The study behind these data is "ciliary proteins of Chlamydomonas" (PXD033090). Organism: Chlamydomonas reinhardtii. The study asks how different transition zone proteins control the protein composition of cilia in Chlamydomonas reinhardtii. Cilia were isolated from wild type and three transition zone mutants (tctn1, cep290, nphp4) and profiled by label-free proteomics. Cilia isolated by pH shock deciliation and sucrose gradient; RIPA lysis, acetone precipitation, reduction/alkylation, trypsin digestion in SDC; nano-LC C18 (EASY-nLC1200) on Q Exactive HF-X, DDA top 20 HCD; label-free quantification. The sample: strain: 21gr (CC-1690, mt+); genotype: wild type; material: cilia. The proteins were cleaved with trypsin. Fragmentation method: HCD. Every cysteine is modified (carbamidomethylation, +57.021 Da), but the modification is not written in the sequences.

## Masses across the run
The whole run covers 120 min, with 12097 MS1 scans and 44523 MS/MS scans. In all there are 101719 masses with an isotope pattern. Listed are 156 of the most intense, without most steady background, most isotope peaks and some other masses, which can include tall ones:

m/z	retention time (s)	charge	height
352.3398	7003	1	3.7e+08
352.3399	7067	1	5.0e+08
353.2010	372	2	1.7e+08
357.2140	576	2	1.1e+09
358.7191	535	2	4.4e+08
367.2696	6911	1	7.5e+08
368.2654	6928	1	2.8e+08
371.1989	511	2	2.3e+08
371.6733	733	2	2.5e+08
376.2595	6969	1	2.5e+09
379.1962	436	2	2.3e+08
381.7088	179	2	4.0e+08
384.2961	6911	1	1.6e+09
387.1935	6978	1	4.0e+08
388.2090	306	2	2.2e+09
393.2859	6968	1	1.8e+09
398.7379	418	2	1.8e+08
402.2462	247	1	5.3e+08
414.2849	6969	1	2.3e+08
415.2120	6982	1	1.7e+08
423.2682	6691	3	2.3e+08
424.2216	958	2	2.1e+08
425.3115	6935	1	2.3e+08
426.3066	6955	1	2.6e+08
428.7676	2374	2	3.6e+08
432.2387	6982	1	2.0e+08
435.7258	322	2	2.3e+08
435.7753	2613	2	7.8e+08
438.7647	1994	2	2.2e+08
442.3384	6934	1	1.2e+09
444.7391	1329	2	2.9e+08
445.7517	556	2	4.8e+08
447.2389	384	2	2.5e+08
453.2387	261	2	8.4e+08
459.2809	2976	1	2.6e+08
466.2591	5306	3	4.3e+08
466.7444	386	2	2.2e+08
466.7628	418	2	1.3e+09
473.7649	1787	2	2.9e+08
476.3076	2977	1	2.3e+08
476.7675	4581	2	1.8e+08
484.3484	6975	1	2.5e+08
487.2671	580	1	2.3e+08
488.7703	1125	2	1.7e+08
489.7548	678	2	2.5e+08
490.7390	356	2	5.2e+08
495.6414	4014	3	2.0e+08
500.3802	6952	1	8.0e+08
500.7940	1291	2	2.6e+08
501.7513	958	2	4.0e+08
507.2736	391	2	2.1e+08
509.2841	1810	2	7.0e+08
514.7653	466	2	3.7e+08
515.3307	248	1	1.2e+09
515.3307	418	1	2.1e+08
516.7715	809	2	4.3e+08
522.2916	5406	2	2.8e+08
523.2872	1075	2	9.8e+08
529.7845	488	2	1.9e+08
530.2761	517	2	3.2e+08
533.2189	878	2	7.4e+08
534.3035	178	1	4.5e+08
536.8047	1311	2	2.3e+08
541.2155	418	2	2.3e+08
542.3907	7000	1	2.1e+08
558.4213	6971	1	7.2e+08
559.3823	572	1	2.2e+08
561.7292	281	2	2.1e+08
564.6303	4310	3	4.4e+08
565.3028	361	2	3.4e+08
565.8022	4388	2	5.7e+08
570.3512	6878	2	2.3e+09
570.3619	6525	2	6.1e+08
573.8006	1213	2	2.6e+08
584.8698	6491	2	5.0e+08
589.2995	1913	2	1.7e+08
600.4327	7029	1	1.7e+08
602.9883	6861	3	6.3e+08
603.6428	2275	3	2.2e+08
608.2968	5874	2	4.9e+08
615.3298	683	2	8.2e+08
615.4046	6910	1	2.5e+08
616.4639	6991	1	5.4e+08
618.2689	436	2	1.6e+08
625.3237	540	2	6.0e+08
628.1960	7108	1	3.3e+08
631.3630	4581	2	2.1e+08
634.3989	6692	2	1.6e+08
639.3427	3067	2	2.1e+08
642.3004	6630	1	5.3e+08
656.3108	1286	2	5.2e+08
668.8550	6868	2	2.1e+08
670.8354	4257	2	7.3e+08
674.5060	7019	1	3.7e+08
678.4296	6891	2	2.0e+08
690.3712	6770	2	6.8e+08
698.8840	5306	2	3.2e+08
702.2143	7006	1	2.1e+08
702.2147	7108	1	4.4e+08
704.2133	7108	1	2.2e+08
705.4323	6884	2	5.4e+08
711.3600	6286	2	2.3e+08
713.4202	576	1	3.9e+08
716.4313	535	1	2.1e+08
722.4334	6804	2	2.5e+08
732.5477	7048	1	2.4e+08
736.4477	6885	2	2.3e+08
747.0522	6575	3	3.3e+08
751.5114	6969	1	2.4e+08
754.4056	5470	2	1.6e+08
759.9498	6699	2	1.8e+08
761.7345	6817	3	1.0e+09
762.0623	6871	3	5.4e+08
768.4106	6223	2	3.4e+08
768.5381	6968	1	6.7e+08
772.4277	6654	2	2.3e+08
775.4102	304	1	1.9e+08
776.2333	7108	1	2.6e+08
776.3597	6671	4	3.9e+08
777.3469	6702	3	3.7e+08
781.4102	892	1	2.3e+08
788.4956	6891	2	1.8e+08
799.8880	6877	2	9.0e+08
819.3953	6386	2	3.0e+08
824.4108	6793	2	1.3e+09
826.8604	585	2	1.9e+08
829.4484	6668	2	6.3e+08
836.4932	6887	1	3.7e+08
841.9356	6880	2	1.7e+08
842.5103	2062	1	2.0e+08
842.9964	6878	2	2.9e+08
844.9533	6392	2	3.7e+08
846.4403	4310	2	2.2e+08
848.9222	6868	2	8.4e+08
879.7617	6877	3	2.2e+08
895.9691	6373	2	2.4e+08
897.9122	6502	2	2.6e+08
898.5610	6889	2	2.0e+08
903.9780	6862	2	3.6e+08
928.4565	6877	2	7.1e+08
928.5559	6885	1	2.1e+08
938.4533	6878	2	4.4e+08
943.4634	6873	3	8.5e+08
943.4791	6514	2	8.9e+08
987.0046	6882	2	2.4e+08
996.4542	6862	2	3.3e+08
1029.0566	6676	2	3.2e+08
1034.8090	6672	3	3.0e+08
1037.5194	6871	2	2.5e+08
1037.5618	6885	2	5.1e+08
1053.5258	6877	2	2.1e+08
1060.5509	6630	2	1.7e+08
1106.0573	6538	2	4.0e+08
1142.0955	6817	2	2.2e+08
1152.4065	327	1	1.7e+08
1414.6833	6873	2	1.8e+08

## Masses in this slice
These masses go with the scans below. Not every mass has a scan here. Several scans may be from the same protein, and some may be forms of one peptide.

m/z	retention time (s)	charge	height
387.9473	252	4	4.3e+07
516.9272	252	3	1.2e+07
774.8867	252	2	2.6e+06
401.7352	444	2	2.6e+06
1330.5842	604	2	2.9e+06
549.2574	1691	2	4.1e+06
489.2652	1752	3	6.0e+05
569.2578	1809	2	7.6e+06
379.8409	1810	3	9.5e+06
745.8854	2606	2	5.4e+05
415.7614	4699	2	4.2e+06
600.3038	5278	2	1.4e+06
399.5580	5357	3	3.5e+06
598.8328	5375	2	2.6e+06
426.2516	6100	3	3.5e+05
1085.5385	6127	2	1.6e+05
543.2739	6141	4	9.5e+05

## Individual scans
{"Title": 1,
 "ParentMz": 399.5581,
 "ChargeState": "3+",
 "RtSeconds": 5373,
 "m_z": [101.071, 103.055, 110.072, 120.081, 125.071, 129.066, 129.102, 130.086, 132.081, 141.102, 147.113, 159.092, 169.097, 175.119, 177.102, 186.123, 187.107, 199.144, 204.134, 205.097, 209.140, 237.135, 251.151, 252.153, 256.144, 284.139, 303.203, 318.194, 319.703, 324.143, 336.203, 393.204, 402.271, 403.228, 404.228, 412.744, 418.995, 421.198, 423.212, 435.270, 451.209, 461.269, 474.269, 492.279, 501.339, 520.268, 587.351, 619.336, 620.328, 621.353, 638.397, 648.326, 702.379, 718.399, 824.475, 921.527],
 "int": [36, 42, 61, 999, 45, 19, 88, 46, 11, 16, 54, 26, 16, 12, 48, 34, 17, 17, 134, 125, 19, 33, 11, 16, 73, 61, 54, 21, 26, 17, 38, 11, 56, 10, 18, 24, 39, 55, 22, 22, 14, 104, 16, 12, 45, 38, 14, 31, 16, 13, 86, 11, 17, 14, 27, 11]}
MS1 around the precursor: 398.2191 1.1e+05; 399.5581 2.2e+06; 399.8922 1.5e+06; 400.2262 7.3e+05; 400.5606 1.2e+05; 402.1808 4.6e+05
What each peak is:
147.113,y1 +K
204.134,y2 +G
303.203,y3 +V
402.271,y4 +V
501.339,y5 +V
638.397,y6 +H
319.703,y6^2
824.475,y7 +W
412.744,y7^2
921.527,y8 +P
461.269,y8^2
205.097,b2 +FG
129.102,y1-H2O
130.086,y1-NH3
186.123,y2-H2O
187.107,y2-NH3
404.228,y7-NH3^2
177.102,a2
101.071,int(GA-CO)
129.066,int(GA)
141.102,int(AP-CO)
169.097,int(AP)
199.144,int(VV)
209.140,int(HV-CO)
237.135,int(HV)
256.144,int(PW-CO)
284.139,int(PW)
324.143,int(WH)
336.203,int(HVV)
421.198,int(PWH)
423.212,int(WHV)
435.270,int(HVVV)
520.268,int(PWHV)
619.336,int(PWHVV)
718.399,int(PWHVVV)
110.072,imm(H)
120.081,imm(F)
159.092,imm(W)
Rank 1: FGAPWHVVVGK (prob. 99%)

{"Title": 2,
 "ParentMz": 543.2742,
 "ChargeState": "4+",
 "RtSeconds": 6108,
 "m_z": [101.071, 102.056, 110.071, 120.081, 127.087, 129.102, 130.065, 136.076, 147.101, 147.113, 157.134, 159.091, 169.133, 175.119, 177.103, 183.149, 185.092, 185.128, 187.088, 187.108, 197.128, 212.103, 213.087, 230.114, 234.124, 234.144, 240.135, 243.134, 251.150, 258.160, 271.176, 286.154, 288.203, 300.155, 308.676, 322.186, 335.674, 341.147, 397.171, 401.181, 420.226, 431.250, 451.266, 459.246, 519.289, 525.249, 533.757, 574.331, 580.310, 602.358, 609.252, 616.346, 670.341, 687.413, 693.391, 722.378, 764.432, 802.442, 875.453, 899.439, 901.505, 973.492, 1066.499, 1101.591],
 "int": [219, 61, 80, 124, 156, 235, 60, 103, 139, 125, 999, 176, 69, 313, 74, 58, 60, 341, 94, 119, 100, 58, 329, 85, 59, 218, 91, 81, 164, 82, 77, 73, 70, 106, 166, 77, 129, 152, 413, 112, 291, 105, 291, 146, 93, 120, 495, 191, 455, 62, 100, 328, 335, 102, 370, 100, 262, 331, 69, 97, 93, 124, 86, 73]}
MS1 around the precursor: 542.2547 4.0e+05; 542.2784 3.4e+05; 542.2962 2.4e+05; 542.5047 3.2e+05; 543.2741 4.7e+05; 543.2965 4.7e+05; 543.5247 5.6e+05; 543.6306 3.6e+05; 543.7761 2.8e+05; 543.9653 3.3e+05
What each peak is:
175.119,y1 +R
288.203,y2 +L
451.266,y3 +Y
580.310,y4 +E
693.391,y5 +L
764.432,y6 +A
251.150,b2 +LH
322.186,b3 +A
459.246,b4 +H
670.341,b6 +PN
335.674,b6^2
1066.499,b10
533.757,b10^2
271.176,y2-NH3
525.249,b10-NH3^2
431.250,a4
341.147,int(PDQ)
397.171,int(PPSD)
609.252,int(PPSDPD)
101.071,imm(Q)
102.056,imm(E)
110.071,imm(H)
136.076,imm(Y)
Rank 1: LHAHPNPPSDPDQALEYLR (prob. 99%)

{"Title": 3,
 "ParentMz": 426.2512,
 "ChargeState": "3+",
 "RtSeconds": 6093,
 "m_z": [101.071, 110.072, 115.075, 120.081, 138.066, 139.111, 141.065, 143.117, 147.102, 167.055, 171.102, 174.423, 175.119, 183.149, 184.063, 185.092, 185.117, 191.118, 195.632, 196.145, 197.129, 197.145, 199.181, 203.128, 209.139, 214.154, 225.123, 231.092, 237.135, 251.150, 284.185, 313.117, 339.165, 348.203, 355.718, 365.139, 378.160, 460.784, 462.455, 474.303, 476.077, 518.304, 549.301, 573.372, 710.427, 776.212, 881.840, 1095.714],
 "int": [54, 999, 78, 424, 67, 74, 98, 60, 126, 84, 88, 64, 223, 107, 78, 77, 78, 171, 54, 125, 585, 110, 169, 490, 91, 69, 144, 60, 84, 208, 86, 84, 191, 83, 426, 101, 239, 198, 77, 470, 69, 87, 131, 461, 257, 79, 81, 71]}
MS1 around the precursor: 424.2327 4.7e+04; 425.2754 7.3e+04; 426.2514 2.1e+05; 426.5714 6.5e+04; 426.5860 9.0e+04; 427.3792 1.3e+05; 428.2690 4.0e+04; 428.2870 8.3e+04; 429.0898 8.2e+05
What each peak is:
175.119,y1 +R
474.303,y4 +SVL
573.372,y5 +V
710.427,y6 +H
355.718,y6^2
460.784,y8^2 +PL
518.304,y9^2 +D
225.123,b2-NH3
339.165,b3-H2O
549.301,b5-H2O
101.071,a1
214.154,a2
209.139,int(HV-CO)
237.135,int(HV)
251.150,int(LH)
348.203,int(PLH)
110.072,imm(H)
Rank 1: QLDPLHVSVLR (prob. 99%)

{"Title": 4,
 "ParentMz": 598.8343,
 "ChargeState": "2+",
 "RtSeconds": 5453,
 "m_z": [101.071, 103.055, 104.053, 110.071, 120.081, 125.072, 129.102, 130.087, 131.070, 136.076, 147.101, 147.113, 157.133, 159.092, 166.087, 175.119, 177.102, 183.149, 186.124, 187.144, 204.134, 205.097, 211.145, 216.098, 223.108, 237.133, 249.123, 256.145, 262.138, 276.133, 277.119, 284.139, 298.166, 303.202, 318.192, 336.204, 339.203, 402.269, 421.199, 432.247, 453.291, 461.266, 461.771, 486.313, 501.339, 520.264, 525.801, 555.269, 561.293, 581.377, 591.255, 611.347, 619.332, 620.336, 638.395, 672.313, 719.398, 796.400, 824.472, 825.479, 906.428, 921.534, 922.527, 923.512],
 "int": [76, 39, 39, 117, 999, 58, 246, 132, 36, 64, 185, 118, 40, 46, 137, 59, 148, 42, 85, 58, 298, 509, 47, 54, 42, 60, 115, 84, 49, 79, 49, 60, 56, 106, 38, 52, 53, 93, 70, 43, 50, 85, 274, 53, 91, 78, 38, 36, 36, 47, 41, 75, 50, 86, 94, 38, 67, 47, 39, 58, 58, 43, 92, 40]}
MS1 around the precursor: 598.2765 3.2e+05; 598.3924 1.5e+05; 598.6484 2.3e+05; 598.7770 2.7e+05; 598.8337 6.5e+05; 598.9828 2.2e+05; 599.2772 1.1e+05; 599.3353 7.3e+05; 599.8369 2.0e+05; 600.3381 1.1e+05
The same neutral mass as scan 1, in a different charge state. The peaks in common include scan 1's y2, y3, y4, y5, y6, y7, y8 and y8^2.
What each peak is:
147.113,y1 +K
204.134,y2 +G
303.202,y3 +V
402.269,y4 +V
501.339,y5 +V
638.395,y6 +H
824.472,y7 +W
921.534,y8 +P
461.266,y8^2
205.097,b2 +FG
276.133,b3 +A
129.102,y1-H2O
130.087,y1-NH3
186.124,y2-H2O
177.102,a2
237.133,int(HV)
256.145,int(PW-CO)
284.139,int(PW)
336.204,int(HVV)
421.199,int(PWH)
520.264,int(PWHV)
619.332,int(PWHVV)
110.071,imm(H)
120.081,imm(F)
159.092,imm(W)
Rank 1: FGAPWHVVVGK (prob. 99%)

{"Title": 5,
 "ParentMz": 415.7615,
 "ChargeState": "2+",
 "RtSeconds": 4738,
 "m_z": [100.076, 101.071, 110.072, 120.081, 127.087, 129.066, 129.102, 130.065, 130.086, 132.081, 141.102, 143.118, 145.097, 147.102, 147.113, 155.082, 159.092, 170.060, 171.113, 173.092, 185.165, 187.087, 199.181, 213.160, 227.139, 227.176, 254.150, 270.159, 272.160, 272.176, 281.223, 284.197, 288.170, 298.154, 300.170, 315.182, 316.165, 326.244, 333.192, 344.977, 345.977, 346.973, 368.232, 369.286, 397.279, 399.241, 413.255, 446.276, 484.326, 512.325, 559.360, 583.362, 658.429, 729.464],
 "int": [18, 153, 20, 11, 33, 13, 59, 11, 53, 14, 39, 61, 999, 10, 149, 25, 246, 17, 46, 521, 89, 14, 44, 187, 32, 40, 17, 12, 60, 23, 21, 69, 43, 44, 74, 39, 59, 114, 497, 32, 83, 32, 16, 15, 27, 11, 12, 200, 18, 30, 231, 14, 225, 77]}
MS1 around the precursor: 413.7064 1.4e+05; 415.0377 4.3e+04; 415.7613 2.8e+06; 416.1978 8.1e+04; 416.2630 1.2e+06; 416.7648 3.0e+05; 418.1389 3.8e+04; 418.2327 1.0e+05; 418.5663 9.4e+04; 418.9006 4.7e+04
What each peak is:
147.113,y1 +K
333.192,y2 +W
446.276,y3 +L
559.360,y4 +L
658.429,y5 +V
729.464,y6 +A
173.092,b2 +TA
272.160,b3 +V
129.102,y1-H2O
130.086,y1-NH3
315.182,y2-H2O
316.165,y2-NH3
155.082,b2-H2O
254.150,b3-H2O
145.097,a2
143.118,int(AV-CO)
171.113,int(AV)
185.165,int(VL-CO)
199.181,int(LL-CO)
213.160,int(VL)
227.176,int(LL)
272.176,int(LW-CO)
284.197,int(AVL)
300.170,int(LW)
326.244,int(VLL)
397.279,int(AVLL)
413.255,int(LLW)
512.325,int(VLLW)
159.092,imm(W)
Rank 1: TAVLLWK (prob. 99%)

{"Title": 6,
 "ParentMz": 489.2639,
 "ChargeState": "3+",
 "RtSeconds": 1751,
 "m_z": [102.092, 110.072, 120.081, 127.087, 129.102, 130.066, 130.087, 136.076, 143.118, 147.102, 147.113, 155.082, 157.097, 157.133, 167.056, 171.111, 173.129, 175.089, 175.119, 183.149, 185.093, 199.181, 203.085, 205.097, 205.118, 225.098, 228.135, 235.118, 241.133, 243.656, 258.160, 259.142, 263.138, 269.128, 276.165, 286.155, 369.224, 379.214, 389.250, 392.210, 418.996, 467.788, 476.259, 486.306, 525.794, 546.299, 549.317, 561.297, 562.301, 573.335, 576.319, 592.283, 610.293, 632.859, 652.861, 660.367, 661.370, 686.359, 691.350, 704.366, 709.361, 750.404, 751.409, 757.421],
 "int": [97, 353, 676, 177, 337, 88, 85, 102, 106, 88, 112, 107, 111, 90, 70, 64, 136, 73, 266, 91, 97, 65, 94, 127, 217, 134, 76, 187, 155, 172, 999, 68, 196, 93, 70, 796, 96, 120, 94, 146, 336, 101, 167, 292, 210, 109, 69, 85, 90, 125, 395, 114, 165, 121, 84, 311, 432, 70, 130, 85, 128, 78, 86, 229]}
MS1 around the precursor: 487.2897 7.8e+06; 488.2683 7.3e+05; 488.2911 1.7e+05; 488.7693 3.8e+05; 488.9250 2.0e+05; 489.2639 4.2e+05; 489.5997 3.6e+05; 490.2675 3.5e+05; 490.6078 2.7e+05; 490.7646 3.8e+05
What each peak is:
175.119,y1 +R
276.165,y2 +T
389.250,y3 +I
486.306,y4 +P
243.656,y4^2
573.335,y5 +S
660.367,y6 +S
757.421,y7 +P
379.214,y7^2
576.319,y11^2
157.097,b2 +VG
610.293,b7
709.361,b8 +V
259.142,y2-NH3
592.283,b7-H2O
691.350,b8-H2O
129.102,a2
110.072,imm(H)
Rank 1: VGSAHASVPSSPITR (prob. 99%)

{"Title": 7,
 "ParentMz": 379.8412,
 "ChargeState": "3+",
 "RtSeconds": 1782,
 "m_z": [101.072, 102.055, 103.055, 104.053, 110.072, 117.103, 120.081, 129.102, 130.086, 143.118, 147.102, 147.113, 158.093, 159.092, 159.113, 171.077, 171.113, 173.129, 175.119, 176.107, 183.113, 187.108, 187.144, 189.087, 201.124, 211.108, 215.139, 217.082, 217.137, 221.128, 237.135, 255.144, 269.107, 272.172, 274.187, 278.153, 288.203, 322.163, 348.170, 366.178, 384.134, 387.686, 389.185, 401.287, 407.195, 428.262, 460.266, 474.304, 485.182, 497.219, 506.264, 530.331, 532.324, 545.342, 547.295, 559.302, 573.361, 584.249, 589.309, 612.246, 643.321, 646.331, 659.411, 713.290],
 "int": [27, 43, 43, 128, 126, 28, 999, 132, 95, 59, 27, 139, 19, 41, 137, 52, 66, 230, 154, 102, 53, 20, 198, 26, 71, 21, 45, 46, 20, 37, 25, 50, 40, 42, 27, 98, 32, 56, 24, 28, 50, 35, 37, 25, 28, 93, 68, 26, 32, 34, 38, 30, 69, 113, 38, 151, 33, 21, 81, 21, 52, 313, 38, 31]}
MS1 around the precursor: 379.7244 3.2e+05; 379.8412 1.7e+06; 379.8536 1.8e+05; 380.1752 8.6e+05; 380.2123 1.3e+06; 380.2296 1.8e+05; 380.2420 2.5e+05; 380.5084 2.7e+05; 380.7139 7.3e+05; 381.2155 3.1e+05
What each peak is:
147.113,y1 +K
278.153,y2 +M
407.195,y3 +E
506.264,y4 +V
643.321,y5 +H
322.163,y5^2
387.686,y6^2 +M
129.102,y1-H2O
130.086,y1-NH3
389.185,y3-H2O
221.128,a2
366.178,int(HVE)
384.134,int(DMH)
485.182,int(TDMH)
497.219,int(MHVE)
102.055,imm(E)
104.053,imm(M)
110.072,imm(H)
120.081,imm(F)
Rank 1: FTDMHVEMK (prob. 99%)

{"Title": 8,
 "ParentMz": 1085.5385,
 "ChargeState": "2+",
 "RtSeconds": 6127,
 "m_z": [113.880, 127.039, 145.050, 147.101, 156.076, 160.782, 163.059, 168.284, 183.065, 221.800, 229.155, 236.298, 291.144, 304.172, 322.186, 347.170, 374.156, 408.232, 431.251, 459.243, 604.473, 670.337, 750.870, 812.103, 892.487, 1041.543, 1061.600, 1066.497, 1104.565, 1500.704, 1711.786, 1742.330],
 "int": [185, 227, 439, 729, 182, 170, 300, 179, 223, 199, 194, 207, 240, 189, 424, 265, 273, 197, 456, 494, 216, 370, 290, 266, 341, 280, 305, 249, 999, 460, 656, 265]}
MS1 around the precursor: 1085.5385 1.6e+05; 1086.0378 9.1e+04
Same neutral mass as scan 2, at another charge and at about the same time. The peaks in common include scan 2's b3, b4, b6 and b10.
What each peak is:
892.487,y7
1104.565,y9 +PD
1500.704,y13
750.870,y13^2
322.186,b3 +LHA
459.243,b4 +H
670.337,b6 +PN
1066.497,b10
304.172,b3-H2O
431.251,a4
Rank 1: LHAHPNPPSDPDQALEYLR (prob. 90%)

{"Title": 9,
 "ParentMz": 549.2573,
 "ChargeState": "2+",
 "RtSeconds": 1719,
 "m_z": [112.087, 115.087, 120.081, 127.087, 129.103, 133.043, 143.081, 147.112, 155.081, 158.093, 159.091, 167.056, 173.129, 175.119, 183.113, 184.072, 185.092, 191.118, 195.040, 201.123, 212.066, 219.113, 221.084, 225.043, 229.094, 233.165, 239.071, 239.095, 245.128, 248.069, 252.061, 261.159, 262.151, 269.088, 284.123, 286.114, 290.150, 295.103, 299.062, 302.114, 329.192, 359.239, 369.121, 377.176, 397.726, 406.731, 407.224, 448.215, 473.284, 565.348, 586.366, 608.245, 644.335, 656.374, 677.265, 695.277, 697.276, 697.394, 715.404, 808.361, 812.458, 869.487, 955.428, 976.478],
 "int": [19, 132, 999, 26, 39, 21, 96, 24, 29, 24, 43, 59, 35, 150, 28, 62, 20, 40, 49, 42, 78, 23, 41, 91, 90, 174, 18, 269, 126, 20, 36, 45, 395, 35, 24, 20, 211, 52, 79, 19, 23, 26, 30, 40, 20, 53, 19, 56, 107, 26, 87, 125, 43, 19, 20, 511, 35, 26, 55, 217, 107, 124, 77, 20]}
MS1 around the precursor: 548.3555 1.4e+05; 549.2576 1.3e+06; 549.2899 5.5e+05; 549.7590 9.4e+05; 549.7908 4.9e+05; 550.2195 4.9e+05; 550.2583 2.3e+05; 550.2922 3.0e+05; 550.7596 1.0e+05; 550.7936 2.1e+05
What each peak is:
175.119,y1 +R
262.151,y2 +S
377.176,y3 +D
448.215,y4 +A
608.245,y5 +C
695.277,y6 +S
808.361,y7 +L
955.428,y8 +F
143.081,b2 +AA
290.150,b3 +F
158.093,y1-NH3
677.265,y6-H2O
115.087,a2
173.129,int(LS-CO)
183.113,int(LS-H2O)
191.118,int(AF-CO)
201.123,int(LS)
219.113,int(AF)
233.165,int(FL-CO)
248.069,int(SC)
261.159,int(FL)
112.087,imm(R-NH3)
120.081,imm(F)
133.043,imm(C(cam))
Rank 1: AAFLSCADSR (prob. 99%)

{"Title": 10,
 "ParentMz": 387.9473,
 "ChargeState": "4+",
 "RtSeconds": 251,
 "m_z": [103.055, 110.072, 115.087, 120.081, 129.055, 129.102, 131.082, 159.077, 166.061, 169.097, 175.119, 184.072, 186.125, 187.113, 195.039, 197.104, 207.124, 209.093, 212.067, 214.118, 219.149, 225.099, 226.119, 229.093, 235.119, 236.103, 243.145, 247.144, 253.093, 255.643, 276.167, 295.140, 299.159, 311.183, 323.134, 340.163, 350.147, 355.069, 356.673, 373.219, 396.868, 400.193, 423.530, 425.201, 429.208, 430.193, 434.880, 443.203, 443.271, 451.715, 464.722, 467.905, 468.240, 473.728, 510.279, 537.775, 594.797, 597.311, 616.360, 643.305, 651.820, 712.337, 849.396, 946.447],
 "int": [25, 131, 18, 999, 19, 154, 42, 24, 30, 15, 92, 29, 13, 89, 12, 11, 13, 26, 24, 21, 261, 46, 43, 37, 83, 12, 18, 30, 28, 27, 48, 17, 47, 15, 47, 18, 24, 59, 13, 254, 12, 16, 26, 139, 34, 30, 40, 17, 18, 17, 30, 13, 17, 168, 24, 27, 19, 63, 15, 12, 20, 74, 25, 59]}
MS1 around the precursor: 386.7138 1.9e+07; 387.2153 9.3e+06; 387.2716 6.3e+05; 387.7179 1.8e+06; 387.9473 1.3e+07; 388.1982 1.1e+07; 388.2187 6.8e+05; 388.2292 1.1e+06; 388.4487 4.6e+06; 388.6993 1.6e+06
What each peak is:
175.119,y1 +R
276.167,y2 +T
373.219,y3 +P
187.113,y3^2
510.279,y4 +H
255.643,y4^2
597.311,y5 +S
299.159,y5^2
712.337,y6 +D
356.673,y6^2
849.396,y7 +H
425.201,y7^2
946.447,y8 +P
473.728,y8^2
537.775,y9^2 +K
594.797,y10^2 +N
396.868,y10^3
651.820,y11^2 +N
434.880,y11^3
467.905,y12^3 +V
247.144,b2 +FV
464.722,y8-H2O^2
643.305,y11-NH3^2
219.149,a2
186.125,int(VN-CO)
197.104,int(SH-CO)
207.124,int(PH-CO)
214.118,int(VN)
225.099,int(SH)
229.093,int(NN)
235.119,int(PH)
243.145,int(NK)
253.093,int(HD)
350.147,int(PHD)
110.072,imm(H)
120.081,imm(F)
468.240,y12^3 M+1
Rank 1: FVNNKPHDSHPTR (prob. 99%)

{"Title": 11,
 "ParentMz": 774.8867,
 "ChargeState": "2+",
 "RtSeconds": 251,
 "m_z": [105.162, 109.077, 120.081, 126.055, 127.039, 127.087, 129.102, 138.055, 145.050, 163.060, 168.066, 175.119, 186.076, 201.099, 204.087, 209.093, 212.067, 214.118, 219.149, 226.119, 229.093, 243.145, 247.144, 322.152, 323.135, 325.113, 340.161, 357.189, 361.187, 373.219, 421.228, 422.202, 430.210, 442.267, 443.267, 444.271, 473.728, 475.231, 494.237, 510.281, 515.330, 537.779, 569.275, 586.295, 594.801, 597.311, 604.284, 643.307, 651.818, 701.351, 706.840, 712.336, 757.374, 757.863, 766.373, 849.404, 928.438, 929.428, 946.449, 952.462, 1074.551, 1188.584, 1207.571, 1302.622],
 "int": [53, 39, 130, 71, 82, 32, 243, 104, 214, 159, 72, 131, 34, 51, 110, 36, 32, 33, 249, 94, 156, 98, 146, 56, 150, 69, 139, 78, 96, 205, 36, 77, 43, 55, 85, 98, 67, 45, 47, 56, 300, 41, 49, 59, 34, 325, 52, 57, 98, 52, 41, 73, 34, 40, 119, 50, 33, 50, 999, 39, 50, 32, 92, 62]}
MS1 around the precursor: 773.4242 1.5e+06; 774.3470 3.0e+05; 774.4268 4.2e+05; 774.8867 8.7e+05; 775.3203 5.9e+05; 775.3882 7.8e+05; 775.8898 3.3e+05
Same neutral mass as scan 10, in a different charge state and at about the same time. Recurring here: scan 10's y5, y6, y7, y8, y8^2, y9^2, y10^2 and y11^2.
What each peak is:
175.119,y1 +R
373.219,y3 +PT
510.281,y4 +H
597.311,y5 +S
712.336,y6 +D
849.404,y7 +H
946.449,y8 +P
473.728,y8^2
1074.551,y9 +K
537.779,y9^2
1188.584,y10 +N
594.801,y10^2
1302.622,y11 +N
651.818,y11^2
701.351,y12^2 +V
247.144,b2 +FV
361.187,b3 +N
475.231,b4 +N
952.462,b8
928.438,y8-H2O
929.428,y8-NH3
643.307,y11-NH3^2
586.295,b5-NH3
219.149,a2
766.373,p-NH3^2
201.099,int(NN-CO)
214.118,int(VN)
229.093,int(NN)
243.145,int(NK)
322.152,int(SHP)
357.189,int(NNK)
120.081,imm(F)
Rank 1: FVNNKPHDSHPTR (prob. 99%)

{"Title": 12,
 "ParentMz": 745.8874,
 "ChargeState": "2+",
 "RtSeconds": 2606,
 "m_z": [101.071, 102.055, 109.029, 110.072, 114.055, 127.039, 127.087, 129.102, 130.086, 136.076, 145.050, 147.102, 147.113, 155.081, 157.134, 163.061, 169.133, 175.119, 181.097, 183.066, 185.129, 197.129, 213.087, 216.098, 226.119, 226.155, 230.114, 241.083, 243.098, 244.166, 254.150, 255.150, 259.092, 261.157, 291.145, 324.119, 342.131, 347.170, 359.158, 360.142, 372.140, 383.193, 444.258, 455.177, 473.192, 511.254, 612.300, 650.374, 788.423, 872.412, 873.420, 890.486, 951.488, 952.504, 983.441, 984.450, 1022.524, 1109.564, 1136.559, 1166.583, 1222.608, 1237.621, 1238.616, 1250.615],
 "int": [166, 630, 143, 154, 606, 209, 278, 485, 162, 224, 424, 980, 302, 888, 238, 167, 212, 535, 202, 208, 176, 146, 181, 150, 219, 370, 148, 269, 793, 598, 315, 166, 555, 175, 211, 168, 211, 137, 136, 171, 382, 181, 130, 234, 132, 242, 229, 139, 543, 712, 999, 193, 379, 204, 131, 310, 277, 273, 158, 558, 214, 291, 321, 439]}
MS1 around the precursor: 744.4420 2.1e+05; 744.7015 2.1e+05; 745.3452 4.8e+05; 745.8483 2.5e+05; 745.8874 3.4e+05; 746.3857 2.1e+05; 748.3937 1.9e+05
What each peak is:
175.119,y1 +R
444.258,y4 +PTA
788.423,y8
951.488,y9 +Y
1022.524,y10 +A
1109.564,y11 +S
1166.583,y12 +G
1237.621,y13 +A
155.081,b2 +GP
254.150,b3 +V
127.087,a2
226.155,a3
216.098,int(AGS)
136.076,imm(Y)
1238.616,y13 M+1
Rank 1: GPVAGSAYGSVTPTAR (prob. 99%)

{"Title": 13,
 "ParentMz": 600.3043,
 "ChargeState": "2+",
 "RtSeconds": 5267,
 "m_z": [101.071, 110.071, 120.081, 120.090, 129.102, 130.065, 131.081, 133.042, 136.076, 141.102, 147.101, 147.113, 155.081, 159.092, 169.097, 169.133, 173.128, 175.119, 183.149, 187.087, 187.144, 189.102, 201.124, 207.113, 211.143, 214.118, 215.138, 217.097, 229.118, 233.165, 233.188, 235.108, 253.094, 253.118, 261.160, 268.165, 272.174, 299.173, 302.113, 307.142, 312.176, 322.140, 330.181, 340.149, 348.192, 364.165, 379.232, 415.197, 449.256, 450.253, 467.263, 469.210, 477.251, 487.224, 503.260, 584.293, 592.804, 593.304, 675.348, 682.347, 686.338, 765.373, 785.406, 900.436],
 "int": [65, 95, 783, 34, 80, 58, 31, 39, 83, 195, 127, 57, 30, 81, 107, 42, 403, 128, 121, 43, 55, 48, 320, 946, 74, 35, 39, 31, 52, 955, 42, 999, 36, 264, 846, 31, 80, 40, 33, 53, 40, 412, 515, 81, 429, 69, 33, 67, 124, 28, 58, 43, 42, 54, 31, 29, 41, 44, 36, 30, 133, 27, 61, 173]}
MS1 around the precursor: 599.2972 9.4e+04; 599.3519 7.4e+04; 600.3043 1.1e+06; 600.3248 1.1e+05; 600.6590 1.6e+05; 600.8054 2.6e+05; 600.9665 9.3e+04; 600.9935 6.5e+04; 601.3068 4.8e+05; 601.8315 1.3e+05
What each peak is:
175.119,y1 +R
312.176,y2 +H
686.338,y6
785.406,y7 +V
900.436,y8 +D
415.197,b3 +LWD
272.174,a2
110.071,imm(H)
159.092,imm(W)
Rank 1: LWDVGSVMHR (prob. 55%); alternatively none of these (prob. 45%)

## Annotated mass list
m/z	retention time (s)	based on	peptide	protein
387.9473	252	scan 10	FVNNKPHDSHPTR	beta-CA2
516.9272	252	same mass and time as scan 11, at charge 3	FVNNKPHDSHPTR	beta-CA2
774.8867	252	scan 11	FVNNKPHDSHPTR	beta-CA2
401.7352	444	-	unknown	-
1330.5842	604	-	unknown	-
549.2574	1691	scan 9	AAFLSCADSR	beta-CA2
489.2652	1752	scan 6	VGSAHASVPSSPITR	Uncharacterized protein (A0A2K3DR91)
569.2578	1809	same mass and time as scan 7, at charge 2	FTDMHVEMK	LC10
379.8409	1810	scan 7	FTDMHVEMK	LC10
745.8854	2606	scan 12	GPVAGSAYGSVTPTAR	Uncharacterized protein (A0A2K3DR91)
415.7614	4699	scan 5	TAVLLWK	LC10
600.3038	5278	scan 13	LWDVGSVMHR (uncertain)	Uncharacterized protein (A0A2K3DR91), if the peptide is right
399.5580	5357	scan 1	FGAPWHVVVGK	LC10
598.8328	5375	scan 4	FGAPWHVVVGK	LC10
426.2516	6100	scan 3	QLDPLHVSVLR	Uncharacterized protein (A0A2K3DR91)
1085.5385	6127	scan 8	LHAHPNPPSDPDQALEYLR	beta-CA2
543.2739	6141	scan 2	LHAHPNPPSDPDQALEYLR	beta-CA2

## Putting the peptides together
- Scans 1, 4, 5 and 7: 3 peptides of Dynein light chain (LC10, A8J5C4). These scans cover residues 23-31, 64-74 and 96-102 of its 103 residues.
- Scans 2, 8, 9, 10 and 11: 3 peptides of Carbonic anhydrase (beta-CA2, Q39590). These scans cover residues 71-89, 95-107 and 123-132 of its 267 residues.
- Scans 3, 6 and 12: 3 peptides of Uncharacterized protein (CHLRE_06g305251v5, A0A2K3DR91). These scans cover residues 157-171, 982-997 and 1068-1078 of its 1808 residues. Scan 13 may belong here too.